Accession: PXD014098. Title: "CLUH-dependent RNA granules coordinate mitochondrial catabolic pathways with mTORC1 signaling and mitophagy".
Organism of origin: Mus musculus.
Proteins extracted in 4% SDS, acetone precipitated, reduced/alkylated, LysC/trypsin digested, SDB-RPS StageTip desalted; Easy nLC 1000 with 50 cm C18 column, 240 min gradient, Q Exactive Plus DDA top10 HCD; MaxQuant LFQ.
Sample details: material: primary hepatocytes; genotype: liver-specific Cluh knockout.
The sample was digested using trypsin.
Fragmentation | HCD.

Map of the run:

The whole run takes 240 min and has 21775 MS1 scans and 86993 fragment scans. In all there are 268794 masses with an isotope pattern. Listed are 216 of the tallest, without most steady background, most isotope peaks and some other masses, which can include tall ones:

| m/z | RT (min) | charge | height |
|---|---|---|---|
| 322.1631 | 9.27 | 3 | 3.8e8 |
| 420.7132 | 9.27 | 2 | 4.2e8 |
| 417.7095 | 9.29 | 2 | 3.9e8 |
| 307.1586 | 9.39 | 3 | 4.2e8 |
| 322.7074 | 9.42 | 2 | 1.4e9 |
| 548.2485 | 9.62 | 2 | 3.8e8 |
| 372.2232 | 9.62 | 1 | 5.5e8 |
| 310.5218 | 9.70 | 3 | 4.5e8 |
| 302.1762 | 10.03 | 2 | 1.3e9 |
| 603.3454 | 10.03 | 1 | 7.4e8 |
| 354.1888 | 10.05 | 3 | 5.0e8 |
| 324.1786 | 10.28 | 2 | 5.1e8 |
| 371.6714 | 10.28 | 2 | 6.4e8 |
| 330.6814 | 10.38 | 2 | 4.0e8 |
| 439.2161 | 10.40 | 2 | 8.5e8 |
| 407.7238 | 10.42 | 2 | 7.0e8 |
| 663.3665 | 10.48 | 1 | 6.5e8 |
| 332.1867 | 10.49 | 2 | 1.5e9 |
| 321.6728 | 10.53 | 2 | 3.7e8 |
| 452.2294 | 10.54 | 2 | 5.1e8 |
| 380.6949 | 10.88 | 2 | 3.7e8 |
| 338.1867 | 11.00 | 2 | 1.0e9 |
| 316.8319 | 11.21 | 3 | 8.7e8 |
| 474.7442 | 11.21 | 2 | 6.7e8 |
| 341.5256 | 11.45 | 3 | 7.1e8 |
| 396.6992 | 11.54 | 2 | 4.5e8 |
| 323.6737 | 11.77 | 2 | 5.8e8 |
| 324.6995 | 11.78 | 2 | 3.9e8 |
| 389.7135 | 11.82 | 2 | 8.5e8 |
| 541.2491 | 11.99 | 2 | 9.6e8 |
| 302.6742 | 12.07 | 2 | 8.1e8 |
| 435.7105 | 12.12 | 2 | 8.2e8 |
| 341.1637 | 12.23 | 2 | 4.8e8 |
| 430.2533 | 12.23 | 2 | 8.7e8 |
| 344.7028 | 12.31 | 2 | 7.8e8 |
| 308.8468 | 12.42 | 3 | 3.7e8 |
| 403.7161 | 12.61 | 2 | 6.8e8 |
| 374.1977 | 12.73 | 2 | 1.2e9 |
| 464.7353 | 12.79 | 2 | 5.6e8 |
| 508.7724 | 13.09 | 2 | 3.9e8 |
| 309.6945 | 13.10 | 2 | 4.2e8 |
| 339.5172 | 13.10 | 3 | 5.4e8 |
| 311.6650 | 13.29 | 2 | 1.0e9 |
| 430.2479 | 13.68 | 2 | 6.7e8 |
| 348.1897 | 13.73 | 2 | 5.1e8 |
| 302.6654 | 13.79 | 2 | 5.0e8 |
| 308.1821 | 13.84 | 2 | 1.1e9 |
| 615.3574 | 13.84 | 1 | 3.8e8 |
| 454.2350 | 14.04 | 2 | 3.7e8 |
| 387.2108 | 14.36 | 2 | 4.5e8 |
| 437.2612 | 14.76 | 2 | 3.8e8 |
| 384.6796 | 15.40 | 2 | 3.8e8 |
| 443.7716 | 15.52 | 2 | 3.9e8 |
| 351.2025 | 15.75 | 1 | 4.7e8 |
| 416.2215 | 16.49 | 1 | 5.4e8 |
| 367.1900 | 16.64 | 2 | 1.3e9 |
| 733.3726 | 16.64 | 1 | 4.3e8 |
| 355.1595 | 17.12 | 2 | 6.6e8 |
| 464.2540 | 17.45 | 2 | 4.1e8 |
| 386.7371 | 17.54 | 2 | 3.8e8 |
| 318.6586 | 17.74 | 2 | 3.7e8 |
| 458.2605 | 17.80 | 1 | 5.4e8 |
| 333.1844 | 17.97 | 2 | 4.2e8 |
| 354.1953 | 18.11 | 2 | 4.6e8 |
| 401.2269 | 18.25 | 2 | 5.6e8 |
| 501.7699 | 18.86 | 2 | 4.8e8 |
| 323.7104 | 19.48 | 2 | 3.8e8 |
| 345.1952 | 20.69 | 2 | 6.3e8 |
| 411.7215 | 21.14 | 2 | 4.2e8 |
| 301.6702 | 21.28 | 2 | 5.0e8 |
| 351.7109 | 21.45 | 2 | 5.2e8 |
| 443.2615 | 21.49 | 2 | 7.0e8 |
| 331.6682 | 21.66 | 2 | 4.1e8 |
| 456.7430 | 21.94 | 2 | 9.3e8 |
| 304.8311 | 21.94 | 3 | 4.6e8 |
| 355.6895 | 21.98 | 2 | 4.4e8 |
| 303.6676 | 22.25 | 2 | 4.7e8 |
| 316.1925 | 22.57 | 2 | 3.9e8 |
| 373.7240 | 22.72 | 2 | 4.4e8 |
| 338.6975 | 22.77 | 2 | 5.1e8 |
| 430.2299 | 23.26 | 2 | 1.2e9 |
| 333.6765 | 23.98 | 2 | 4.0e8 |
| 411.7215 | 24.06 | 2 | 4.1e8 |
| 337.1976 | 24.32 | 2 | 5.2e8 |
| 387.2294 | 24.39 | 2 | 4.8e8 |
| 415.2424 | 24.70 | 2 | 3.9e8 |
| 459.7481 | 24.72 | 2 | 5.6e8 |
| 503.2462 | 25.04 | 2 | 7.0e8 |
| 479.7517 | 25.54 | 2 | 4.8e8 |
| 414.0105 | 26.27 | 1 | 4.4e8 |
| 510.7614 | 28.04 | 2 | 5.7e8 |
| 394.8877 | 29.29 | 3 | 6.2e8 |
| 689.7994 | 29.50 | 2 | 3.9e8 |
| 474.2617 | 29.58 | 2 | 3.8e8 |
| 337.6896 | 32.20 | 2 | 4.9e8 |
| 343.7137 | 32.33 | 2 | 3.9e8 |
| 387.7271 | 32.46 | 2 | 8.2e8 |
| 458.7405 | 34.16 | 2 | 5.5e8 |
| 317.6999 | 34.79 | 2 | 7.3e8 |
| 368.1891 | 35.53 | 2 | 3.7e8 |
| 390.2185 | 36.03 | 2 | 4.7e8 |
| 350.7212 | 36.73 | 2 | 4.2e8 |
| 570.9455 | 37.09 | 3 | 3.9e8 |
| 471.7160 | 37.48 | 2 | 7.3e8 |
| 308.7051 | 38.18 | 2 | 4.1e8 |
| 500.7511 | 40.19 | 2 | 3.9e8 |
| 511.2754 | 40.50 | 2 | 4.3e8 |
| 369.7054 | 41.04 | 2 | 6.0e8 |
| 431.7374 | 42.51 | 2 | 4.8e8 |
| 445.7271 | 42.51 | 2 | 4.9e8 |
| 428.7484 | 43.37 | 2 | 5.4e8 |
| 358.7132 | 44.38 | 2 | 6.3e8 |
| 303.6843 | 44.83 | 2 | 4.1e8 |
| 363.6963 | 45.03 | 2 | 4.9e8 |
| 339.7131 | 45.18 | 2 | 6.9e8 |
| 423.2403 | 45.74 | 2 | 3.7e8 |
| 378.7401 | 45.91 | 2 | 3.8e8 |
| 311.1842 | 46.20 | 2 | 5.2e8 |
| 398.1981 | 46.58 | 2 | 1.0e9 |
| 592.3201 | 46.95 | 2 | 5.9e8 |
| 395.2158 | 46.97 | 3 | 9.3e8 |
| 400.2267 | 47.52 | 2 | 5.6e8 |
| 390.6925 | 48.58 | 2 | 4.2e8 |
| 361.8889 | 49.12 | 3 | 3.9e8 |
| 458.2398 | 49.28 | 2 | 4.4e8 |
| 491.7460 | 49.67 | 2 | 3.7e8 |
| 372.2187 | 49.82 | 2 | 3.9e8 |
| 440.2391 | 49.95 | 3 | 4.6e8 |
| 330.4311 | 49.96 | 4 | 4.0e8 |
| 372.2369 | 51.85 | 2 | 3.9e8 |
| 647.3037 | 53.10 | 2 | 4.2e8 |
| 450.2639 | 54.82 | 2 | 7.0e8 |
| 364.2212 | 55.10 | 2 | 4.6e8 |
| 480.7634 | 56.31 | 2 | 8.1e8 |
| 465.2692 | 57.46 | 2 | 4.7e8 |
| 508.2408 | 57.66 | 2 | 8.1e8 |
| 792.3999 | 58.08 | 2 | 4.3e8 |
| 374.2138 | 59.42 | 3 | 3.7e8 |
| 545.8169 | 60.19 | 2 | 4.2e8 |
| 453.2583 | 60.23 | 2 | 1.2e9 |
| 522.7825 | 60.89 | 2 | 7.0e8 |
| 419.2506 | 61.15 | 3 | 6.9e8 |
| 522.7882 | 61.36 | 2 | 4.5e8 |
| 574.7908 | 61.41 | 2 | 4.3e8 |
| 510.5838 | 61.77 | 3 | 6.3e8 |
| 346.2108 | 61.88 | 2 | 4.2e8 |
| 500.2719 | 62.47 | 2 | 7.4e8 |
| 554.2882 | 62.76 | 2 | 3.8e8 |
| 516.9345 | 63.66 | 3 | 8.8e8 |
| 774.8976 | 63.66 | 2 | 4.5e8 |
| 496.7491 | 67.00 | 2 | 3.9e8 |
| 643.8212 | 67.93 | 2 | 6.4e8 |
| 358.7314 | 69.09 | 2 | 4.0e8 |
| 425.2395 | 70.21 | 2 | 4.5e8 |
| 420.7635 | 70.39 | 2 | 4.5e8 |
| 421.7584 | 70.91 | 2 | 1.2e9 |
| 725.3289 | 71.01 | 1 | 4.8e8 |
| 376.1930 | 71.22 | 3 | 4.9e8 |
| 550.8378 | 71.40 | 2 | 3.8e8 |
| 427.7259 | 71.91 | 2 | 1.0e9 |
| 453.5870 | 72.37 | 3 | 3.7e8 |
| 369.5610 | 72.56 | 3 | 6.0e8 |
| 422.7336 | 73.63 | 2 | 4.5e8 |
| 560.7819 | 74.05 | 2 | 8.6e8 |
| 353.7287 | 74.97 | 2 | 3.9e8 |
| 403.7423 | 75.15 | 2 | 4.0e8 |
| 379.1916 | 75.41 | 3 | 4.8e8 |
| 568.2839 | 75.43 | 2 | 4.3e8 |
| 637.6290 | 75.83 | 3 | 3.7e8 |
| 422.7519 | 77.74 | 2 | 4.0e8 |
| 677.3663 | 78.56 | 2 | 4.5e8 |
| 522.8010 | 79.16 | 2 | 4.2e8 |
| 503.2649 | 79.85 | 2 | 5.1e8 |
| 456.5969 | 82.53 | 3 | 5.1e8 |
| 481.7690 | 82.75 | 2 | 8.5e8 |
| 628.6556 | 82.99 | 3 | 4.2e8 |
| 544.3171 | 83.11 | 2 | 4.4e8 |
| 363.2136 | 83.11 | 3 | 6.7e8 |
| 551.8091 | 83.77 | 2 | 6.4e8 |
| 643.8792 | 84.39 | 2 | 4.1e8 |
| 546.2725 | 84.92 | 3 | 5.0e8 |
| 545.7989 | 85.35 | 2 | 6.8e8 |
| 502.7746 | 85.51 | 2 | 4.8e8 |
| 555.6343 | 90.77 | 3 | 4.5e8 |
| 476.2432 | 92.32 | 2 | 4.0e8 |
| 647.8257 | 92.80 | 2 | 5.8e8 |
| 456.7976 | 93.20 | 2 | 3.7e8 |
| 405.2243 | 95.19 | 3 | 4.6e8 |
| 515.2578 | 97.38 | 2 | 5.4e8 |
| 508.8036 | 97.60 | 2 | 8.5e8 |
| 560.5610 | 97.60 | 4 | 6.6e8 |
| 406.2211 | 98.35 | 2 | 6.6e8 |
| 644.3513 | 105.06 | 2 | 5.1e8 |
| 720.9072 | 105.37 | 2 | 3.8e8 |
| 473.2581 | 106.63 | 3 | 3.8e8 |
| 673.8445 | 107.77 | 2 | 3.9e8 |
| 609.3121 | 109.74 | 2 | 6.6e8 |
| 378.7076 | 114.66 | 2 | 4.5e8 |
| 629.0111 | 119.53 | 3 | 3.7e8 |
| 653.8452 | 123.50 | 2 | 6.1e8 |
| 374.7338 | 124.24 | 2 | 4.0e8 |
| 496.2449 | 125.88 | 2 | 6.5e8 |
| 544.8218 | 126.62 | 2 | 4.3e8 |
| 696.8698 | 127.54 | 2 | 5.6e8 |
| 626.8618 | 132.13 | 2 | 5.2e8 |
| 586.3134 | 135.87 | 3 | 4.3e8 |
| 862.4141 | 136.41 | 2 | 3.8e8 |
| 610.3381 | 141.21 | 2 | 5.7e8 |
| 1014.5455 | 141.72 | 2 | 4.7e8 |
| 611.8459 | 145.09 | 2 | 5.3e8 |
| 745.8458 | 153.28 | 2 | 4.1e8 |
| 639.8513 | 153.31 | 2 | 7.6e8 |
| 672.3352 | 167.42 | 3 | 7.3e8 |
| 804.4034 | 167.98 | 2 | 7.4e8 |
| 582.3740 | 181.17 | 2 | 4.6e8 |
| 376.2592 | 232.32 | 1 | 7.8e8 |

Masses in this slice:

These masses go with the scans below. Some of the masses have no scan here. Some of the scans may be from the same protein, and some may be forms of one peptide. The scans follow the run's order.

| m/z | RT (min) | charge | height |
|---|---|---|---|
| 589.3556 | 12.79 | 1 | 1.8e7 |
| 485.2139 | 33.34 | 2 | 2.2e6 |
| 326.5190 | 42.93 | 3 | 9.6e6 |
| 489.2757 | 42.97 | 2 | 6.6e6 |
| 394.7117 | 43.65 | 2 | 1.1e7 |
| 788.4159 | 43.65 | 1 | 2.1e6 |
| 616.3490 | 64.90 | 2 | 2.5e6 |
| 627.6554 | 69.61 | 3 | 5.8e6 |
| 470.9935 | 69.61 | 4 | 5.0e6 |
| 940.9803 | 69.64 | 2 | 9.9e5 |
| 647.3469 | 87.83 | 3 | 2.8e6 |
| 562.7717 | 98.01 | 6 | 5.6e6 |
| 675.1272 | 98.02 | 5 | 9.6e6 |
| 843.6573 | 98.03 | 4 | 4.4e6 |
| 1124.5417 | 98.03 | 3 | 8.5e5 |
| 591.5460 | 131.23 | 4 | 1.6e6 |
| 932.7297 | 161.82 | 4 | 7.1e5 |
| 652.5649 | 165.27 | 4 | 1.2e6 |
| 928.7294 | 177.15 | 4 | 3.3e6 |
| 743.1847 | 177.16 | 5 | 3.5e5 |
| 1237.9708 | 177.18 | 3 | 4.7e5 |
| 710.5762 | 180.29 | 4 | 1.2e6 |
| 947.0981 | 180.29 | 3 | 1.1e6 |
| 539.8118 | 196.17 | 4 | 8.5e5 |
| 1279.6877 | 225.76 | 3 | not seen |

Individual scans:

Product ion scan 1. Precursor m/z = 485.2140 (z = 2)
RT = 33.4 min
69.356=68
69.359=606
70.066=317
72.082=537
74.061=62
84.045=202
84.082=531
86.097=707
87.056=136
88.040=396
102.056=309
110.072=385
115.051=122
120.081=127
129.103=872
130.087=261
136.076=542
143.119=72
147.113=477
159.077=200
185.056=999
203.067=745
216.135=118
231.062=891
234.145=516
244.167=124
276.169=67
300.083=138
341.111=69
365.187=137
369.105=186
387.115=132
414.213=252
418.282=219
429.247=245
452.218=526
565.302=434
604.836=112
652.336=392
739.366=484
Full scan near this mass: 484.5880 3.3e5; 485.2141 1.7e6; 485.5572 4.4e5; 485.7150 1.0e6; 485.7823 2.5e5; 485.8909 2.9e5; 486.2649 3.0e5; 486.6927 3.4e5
Explained peaks: y1 (147.113), y2 (234.145), y3 (365.187), y4 (452.218), y5 (565.302), y6 (652.336), y7 (739.366), b2 (231.062), y1-18 (129.103), y1-17 (130.087), y2-18 (216.135), b3-18 (300.083), b4-18 (387.115), a1 (88.040), a2 (203.067), K-17 immonium (84.082), L/I immonium (86.097)
ID: DDSSLSMSK
Reliability: 99%

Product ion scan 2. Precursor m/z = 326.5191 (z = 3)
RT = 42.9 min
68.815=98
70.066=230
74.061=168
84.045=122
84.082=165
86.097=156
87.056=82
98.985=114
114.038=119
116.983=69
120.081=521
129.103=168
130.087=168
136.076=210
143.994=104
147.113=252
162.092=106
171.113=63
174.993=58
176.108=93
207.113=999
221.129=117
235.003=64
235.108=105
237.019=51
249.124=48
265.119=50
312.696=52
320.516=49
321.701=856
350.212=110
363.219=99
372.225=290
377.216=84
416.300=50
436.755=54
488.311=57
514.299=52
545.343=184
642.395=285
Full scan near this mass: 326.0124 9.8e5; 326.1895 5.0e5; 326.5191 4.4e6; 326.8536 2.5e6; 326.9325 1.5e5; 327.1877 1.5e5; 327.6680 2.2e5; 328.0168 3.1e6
Explained peaks: y1 (147.113), y1^2 (74.061), y3 (416.300), y4 (545.343), y5 (642.395), y5^2 (321.701), y6^2 (372.225), b2 (235.108), y1-18 (129.103), y1-17 (130.087), y5-18^2 (312.696), y6-18^2 (363.219), y7-18^2 (436.755), a2 (207.113), parent-18^3 (320.516), internal FT-28 (221.129), internal FT (249.124), P immonium (70.066), E-18 immonium (84.045), K-17 immonium (84.082), L/I immonium (86.097), F immonium (120.081)
ID: SFTPERIK
Reliability: 99%

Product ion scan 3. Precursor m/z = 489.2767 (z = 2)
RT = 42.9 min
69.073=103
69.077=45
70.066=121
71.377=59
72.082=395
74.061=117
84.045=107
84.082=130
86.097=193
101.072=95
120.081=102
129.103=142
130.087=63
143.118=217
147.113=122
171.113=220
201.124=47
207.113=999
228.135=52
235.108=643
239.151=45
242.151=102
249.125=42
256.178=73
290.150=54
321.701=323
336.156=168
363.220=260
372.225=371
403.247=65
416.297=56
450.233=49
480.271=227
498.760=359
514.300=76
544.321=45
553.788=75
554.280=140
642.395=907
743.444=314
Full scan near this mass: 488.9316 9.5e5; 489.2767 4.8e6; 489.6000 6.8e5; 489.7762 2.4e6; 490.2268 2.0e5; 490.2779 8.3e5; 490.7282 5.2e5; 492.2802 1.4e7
The same neutral mass as scan 2, in a different charge state and at about the same time. Recurring here: scan 2's b2, y1, y3, y5, y5^2 and y6^2.
Explained peaks: y1 (147.113), y3 (416.297), y5 (642.395), y5^2 (321.701), y6 (743.444), y6^2 (372.225), b2 (235.108), b3 (336.156), y1-18 (129.103), y1-17 (130.087), y6-18^2 (363.220), a2 (207.113), parent-18^2 (480.271), internal FT (249.125), P immonium (70.066), T immonium (74.061), E-18 immonium (84.045), K-17 immonium (84.082), L/I immonium (86.097), F immonium (120.081)
ID: SFTPERIK
Reliability: 98%

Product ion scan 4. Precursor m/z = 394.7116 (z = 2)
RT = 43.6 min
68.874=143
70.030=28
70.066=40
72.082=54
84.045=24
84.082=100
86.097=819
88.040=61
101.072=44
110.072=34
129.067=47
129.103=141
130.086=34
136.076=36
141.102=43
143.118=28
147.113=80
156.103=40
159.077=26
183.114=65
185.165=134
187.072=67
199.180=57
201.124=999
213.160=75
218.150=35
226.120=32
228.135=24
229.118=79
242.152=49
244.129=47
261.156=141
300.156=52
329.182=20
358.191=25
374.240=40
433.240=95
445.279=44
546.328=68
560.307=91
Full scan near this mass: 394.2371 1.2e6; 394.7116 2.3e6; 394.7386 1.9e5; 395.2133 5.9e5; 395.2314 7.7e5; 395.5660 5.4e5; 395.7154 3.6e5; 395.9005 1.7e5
Explained peaks: y1 (147.113), y2 (261.156), y3 (374.240), y4 (445.279), y5 (560.307), b2 (229.118), y1-18 (129.103), y1-17 (130.086), y2-17 (244.129), a1 (88.040), a2 (201.124), internal DA-28 (159.077), internal DA (187.072), internal LN (228.135), internal IDA (300.156), K-17 immonium (84.082), L/I immonium (86.097)
ID: DIDALNK
Reliability: 99%

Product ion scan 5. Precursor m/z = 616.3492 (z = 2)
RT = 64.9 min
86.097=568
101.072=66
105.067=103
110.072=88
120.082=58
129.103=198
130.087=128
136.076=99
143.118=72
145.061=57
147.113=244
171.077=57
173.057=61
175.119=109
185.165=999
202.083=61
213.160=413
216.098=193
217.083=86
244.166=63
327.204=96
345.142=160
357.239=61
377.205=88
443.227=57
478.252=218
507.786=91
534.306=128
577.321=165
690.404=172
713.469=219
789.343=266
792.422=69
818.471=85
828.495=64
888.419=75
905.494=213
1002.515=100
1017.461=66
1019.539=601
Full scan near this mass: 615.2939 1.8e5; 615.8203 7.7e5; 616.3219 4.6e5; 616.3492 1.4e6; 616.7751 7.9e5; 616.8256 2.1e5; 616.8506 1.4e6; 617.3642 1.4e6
Explained peaks: y1 (147.113), y3 (377.205), y4 (478.252), y5 (577.321), y6 (690.404), y7 (818.471), y8 (905.494), y9 (1019.539), b2 (213.160), b3 (327.204), y1-18 (129.103), y1-17 (130.087), y9-17 (1002.515), a2 (185.165), internal NS (202.083), internal SQ (216.098), internal NSQL (443.227), L/I immonium (86.097), Q immonium (101.072)
ID: LVNSQLVTTEK
Reliability: 99%

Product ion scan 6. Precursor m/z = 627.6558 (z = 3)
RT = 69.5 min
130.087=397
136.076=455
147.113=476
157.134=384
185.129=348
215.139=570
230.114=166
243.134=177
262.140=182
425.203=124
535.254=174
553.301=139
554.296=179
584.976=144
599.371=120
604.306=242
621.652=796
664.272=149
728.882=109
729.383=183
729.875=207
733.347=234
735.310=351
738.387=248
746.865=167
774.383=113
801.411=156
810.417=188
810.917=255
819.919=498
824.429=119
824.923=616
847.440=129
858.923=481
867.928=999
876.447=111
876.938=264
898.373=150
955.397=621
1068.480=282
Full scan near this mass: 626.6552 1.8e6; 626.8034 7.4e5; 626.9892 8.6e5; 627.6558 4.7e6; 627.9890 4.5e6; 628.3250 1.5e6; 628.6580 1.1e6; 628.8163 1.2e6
Explained peaks: y1 (147.113), y2 (262.140), y3 (425.203), y9^2 (554.296), y12^2 (738.387), y13^2 (819.919), b2 (243.134), b6 (774.383), b12^2 (728.882), b13^2 (810.417), b14^2 (867.928), y1-17 (130.087), y12-18^2 (729.383), y12-17^2 (729.875), y13-18^2 (810.917), b13-18^2 (801.411), b14-18^2 (858.923), a2 (215.139), parent-18^3 (621.652), Y immonium (136.076)
ID: EIYPRDENGRIIYDK
Reliability: 99%

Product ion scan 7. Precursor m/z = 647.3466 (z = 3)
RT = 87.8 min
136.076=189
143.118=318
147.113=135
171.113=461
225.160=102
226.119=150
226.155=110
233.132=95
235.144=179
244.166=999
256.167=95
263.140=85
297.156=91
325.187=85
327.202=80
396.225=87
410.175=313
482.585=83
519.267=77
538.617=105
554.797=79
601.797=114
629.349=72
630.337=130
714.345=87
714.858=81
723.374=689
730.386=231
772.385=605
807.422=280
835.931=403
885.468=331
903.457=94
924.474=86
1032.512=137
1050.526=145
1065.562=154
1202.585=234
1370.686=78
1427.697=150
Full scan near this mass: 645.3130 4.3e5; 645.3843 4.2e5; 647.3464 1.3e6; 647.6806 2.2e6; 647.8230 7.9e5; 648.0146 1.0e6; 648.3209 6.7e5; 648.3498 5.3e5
Explained peaks: y1 (147.113), y2 (244.166), y8 (903.457), y9 (1050.526), y13^2 (723.374), y15^2 (807.422), y16^2 (835.931), y17^2 (885.468), b2 (171.113), b4 (327.202), y2-18 (226.155), y9-18 (1032.512), y13-17^2 (714.858), a2 (143.118), internal PQ (226.119), internal APQ (297.156), internal AVGP (325.187), internal PQAV (396.225)
ID: VAVGPAPQAVFSNSKQDPK
Reliability: 90%

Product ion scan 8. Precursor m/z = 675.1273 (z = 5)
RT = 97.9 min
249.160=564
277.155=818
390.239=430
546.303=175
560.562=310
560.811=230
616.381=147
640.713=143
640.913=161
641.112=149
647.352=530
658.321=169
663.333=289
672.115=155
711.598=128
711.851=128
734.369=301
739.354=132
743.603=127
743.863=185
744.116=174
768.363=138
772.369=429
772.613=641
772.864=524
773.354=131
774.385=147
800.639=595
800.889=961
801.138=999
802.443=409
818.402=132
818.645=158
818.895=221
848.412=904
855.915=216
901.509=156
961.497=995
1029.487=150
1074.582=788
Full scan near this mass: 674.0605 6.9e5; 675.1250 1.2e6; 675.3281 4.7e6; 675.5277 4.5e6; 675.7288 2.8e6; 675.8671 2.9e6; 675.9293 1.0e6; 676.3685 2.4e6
Explained peaks: y5 (616.381), y7 (802.443), y8 (901.509), y13^2 (774.385), y14^2 (855.915), y16^3 (658.321), y19^3 (739.354), y26^3 (1029.487), y27^5 (640.713), b14-18^2 (772.864), b14-17^2 (773.354), y27^5 iso1 (640.913), y27^5 iso2 (641.112)
ID: TAIDEGYRHIDGAYVYHNEHEVGEAIREK
Reliability: 90%

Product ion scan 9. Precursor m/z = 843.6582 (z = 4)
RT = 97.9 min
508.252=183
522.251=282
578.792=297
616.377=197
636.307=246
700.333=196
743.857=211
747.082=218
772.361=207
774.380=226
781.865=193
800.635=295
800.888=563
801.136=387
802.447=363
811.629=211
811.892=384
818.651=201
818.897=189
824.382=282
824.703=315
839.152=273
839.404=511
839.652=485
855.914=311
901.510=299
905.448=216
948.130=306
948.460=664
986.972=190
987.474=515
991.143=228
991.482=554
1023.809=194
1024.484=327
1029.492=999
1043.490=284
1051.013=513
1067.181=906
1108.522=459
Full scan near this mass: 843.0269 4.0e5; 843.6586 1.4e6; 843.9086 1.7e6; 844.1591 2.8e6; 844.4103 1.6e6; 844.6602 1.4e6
The same neutral mass as scan 8, at another charge and at about the same time. Recurring here: that scan's y5, y7, y8, y13^2, y14^2 and y26^3.
Explained peaks: y5 (616.377), y7 (802.447), y8 (901.510), y13^2 (774.380), y14^2 (855.914), y15^2 (905.448), y16^2 (986.972), y18^2 (1051.013), y19^2 (1108.522), y24^3 (948.130), y25^3 (991.143), y26^3 (1029.492), y26^4 (772.361), y27^3 (1067.181), y27^4 (800.635), b9 (1043.490), b9^2 (522.251), b10^2 (578.792), b11^2 (636.307), b13^2 (700.333), b14^2 (781.865), b21^3 (824.382), parent-18^4 (839.152), parent-17^4 (839.404), y27^4 iso1 (800.888), y27^4 iso2 (801.136), parent-17^4 iso1 (839.652), y24^3 iso1 (948.460), y25^3 iso1 (991.482)
ID: TAIDEGYRHIDGAYVYHNEHEVGEAIREK
Reliability: 99%

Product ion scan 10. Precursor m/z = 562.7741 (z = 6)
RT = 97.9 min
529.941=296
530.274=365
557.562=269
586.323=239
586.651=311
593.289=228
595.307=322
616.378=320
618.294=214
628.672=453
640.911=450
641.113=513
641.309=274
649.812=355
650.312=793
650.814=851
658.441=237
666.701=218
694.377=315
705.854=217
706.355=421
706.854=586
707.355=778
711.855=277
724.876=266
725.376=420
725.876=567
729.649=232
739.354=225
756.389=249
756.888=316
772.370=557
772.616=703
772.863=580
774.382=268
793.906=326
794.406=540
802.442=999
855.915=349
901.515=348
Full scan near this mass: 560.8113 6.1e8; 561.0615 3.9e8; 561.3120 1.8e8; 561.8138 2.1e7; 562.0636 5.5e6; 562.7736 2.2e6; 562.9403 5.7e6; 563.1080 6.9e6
The same neutral mass as scan 8, at another charge and at about the same time. The peaks in common include scan 8's y5, y7, y8, y13^2, y14^2 and y19^3.
Explained peaks: y5 (616.378), y7 (802.442), y8 (901.515), y12^2 (705.854), y13^2 (774.382), y14^2 (855.915), y19^3 (739.354), b14-18^2 (772.863)
ID: TAIDEGYRHIDGAYVYHNEHEVGEAIREK
Reliability: 90%

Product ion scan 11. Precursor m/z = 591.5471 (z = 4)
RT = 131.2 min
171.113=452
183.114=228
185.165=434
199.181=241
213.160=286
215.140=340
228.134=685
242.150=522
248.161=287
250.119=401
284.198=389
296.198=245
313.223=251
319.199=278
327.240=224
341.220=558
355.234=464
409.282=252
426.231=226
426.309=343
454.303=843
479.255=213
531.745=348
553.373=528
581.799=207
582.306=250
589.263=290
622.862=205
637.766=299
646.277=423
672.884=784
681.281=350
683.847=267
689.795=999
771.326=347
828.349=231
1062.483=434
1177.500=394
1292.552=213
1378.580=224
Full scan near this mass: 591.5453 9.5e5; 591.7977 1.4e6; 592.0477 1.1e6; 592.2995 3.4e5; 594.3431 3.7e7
Explained peaks: none made
ID: no peptide assigned

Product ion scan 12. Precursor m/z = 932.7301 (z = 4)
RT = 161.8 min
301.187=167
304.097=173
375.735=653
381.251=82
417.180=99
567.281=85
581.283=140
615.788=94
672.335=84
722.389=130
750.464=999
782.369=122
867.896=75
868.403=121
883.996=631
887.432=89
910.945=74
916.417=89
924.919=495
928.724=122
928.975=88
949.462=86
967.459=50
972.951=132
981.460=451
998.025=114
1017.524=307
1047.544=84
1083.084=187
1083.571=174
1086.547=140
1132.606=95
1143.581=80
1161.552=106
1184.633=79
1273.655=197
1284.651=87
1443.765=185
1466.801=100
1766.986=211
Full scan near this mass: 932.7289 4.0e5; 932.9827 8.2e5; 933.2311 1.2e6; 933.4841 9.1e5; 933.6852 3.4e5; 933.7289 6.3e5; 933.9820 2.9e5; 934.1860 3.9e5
Explained peaks: y3 (301.187), y7 (750.464), y7^2 (375.735), y12 (1273.655), y14 (1443.765), y14^2 (722.389), y17 (1766.986), y17^2 (883.996), y21^2 (1083.084), b2 (304.097), b3 (417.180), b10 (1161.552), b10^2 (581.283), b14^2 (782.369), b16^2 (867.896), b17^2 (924.919), b18^2 (981.460), b11-18^2 (615.788), b12-18^2 (672.335), b17-17^2 (916.417), b18-17^2 (972.951), internal PLIG (381.251), b16^2 iso1 (868.403)
ID: [Acetyl]-M[Oxidation]NLSAAHHQISLSDGNNIPLIGLGTYSDPRPVPGK
Reliability: 90%

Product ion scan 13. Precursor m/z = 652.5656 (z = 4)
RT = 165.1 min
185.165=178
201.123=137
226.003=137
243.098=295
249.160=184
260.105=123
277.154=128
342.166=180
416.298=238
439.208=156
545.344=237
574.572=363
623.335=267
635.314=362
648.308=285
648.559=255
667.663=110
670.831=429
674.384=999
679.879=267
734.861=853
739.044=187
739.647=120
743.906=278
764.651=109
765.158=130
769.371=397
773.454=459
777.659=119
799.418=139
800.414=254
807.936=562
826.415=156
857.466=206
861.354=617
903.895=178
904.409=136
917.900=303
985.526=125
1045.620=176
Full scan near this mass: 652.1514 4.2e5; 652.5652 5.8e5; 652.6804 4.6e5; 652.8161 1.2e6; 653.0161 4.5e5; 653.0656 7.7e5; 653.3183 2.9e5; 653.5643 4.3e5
Explained peaks: none made
ID: unidentified

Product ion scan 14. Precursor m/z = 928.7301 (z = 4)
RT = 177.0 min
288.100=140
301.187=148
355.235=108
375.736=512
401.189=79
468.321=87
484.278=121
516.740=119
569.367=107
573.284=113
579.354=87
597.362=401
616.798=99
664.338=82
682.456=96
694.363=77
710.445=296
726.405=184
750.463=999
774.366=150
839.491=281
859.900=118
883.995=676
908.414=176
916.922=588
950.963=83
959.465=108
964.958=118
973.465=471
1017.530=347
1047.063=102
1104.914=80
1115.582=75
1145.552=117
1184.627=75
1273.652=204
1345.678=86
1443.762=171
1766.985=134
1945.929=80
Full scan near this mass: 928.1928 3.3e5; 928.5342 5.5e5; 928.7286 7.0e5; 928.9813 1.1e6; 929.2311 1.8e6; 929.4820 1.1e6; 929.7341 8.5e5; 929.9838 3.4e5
Relative to scan 12, the neutral mass is about 16.00 Da lighter. Recurring here: that scan's y3, y7, y7^2, y12, y14, y17 and y17^2. Moved by the same mass, divided by the ion's charge: scan 12's b2 to 288.100, b3 to 401.189, b10 to 1145.552, b10^2 to 573.284, b14^2 to 774.366.
Explained peaks: y3 (301.187), y7 (750.463), y7^2 (375.736), y10 (1115.582), y12 (1273.652), y14 (1443.762), y17 (1766.985), y17^2 (883.995), b2 (288.100), b3 (401.189), b9^2 (516.740), b10 (1145.552), b10^2 (573.284), b11^2 (616.798), b12 (1345.678), b14^2 (774.366), b16^2 (859.900), b17^2 (916.922), b18 (1945.929), b18^2 (973.465), b12-18^2 (664.338), b17-17^2 (908.414), b18-17^2 (964.958)
ID: [Acetyl]-MNLSAAHHQISLSDGNNIPLIGLGTYSDPRPVPGK
Reliability: 90%

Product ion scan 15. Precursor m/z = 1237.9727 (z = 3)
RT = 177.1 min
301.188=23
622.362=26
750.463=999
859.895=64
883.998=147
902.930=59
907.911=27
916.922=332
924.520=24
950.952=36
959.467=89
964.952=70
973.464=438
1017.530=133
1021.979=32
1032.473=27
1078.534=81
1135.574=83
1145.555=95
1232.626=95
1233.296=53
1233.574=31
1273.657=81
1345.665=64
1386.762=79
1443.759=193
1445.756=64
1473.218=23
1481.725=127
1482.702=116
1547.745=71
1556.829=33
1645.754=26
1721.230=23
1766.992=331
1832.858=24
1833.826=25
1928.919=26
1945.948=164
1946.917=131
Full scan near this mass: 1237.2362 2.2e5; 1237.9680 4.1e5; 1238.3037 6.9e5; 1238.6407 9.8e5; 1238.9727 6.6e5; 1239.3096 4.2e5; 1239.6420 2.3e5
The same neutral mass as scan 14, in a different charge state and at about the same time. Shared peaks include scan 14's b18, b18^2, y3, y7, y12, y14, y17 and y17^2.
Explained peaks: y3 (301.188), y7 (750.463), y12 (1273.657), y13 (1386.762), y14 (1443.759), y15 (1556.829), y17 (1766.992), y17^2 (883.998), b9 (1032.473), b10 (1145.555), b12 (1345.665), b14 (1547.745), b16^2 (859.895), b17 (1832.858), b17^2 (916.922), b18 (1945.948), b18^2 (973.464), b19^2 (1021.979), b20^2 (1078.534), b28^2 (1481.725), b17-18^2 (907.911), b18-17 (1928.919), b18-17^2 (964.952), b28-17^2 (1473.218)
ID: [Acetyl]-MNLSAAHHQISLSDGNNIPLIGLGTYSDPRPVPGK
Reliability: 90%

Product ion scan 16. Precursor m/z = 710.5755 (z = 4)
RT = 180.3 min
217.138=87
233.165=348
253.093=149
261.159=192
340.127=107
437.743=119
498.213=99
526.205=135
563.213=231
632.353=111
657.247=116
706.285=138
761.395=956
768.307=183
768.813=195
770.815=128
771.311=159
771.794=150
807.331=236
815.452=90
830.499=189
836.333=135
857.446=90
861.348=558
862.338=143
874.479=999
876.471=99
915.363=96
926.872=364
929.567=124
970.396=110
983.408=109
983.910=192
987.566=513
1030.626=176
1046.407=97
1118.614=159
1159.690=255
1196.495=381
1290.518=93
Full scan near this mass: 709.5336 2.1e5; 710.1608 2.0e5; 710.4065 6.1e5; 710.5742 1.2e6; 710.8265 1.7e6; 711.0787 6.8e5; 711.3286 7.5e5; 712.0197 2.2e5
Explained peaks: y4 (563.213), y6 (807.331), y7 (970.396), y9 (1196.495), y12^2 (768.307), y13^2 (861.348), y14^2 (926.872), y15^2 (983.408), b5 (632.353), b6 (761.395), b7 (874.479), b7^2 (437.743), b8 (987.566), b9 (1118.614), b7-17 (857.446), internal DH (253.093), internal SDH (340.127), internal WSDH (526.205), y12^2 iso1 (768.813), y15^2 iso1 (983.910)
ID: NVRYVELLMWSDHPEYPFHDEY
Reliability: 90%

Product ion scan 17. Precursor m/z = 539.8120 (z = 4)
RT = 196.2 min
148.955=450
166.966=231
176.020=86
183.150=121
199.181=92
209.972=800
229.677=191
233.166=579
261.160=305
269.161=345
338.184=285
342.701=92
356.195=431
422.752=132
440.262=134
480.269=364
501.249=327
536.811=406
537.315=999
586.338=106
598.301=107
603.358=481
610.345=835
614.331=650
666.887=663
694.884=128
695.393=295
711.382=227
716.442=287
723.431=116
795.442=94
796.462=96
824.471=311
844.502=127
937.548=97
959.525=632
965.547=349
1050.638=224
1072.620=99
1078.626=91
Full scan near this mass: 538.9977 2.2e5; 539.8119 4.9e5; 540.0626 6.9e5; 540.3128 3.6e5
Explained peaks: y5 (603.358), y6 (716.442), y7 (844.502), y7^2 (422.752), y8 (959.525), y8^2 (480.269), y9 (1072.620), y9^2 (536.811), y10^2 (610.345), y11^2 (666.887), y12^2 (723.431), b3 (338.184), b4 (501.249), b5 (614.331), b6 (711.382), b6^2 (356.195), b7 (824.471), b8 (937.548), y5-17 (586.338), internal LF-28 (233.166), internal LF (261.160)
ID: TVHYLPILFIDQLSNRVK
Reliability: 99%

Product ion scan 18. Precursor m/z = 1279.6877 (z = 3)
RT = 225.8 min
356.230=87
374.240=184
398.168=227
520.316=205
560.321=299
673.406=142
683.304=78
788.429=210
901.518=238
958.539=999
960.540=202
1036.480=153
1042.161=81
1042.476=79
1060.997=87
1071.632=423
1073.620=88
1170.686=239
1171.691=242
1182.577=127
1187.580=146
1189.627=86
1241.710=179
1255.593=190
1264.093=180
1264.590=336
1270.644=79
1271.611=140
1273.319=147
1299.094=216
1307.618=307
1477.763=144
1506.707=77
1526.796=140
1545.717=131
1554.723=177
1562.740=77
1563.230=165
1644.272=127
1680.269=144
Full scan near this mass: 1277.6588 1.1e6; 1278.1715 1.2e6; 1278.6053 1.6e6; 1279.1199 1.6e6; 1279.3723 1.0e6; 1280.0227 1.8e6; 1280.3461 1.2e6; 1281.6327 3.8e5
Explained peaks: none made
ID: no peptide assigned

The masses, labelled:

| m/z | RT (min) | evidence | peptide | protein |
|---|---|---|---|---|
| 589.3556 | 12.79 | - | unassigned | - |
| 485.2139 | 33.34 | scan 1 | DDSSLSMSK | Osbpl8 |
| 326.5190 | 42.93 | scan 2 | SFTPERIK | Akr1d1 |
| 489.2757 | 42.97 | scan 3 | SFTPERIK | Akr1d1 |
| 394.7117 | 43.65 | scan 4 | DIDALNK | Akr1d1 |
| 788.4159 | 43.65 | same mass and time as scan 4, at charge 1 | DIDALNK | Akr1d1 |
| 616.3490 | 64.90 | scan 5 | LVNSQLVTTEK | St6gal1 |
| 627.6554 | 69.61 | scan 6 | EIYPRDENGRIIYDK | Akr1d1 |
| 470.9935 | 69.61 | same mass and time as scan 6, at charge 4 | EIYPRDENGRIIYDK | Akr1d1 |
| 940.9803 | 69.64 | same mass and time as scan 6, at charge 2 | EIYPRDENGRIIYDK | Akr1d1 |
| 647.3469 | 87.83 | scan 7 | VAVGPAPQAVFSNSKQDPK | St6gal1 |
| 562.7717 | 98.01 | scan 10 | TAIDEGYRHIDGAYVYHNEHEVGEAIREK | Akr1d1 |
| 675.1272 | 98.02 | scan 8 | TAIDEGYRHIDGAYVYHNEHEVGEAIREK | Akr1d1 |
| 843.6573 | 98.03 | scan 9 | TAIDEGYRHIDGAYVYHNEHEVGEAIREK | Akr1d1 |
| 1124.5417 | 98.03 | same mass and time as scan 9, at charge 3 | TAIDEGYRHIDGAYVYHNEHEVGEAIREK | Akr1d1 |
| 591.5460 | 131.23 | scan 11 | unassigned | - |
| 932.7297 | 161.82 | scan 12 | [Acetyl]-M[Oxidation]NLSAAHHQISLSDGNNIPLIGLGTYSDPRPVPGK | Akr1d1 |
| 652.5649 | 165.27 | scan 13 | unassigned | - |
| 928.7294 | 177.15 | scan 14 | [Acetyl]-MNLSAAHHQISLSDGNNIPLIGLGTYSDPRPVPGK | Akr1d1 |
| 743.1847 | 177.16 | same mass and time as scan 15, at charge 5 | [Acetyl]-MNLSAAHHQISLSDGNNIPLIGLGTYSDPRPVPGK | Akr1d1 |
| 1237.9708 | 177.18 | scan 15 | [Acetyl]-MNLSAAHHQISLSDGNNIPLIGLGTYSDPRPVPGK | Akr1d1 |
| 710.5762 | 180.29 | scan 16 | NVRYVELLMWSDHPEYPFHDEY | Akr1d1 |
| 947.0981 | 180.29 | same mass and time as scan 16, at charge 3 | NVRYVELLMWSDHPEYPFHDEY | Akr1d1 |
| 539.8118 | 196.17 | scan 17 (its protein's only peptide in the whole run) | TVHYLPILFIDQLSNRVK | Clptm1l (rests on one peptide) |
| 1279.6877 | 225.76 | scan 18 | unassigned | - |

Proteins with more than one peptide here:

- Scans 2, 3, 4, 6, 8, 9, 10, 12, 14, 15 and 16: 6 peptides of Aldo-keto reductase family 1 member D1 (Akr1d1, Q8VCX1). These scans cover residues 1-35, 42-70, 129-143, 273-280 and 297-325 of its 325 residues.
- Scans 5 and 7: 2 peptides of Beta-galactoside alpha-2,6-sialyltransferase 1 (St6gal1, Q64685). These scans cover residues 51-69 and 228-238 of its 403 residues.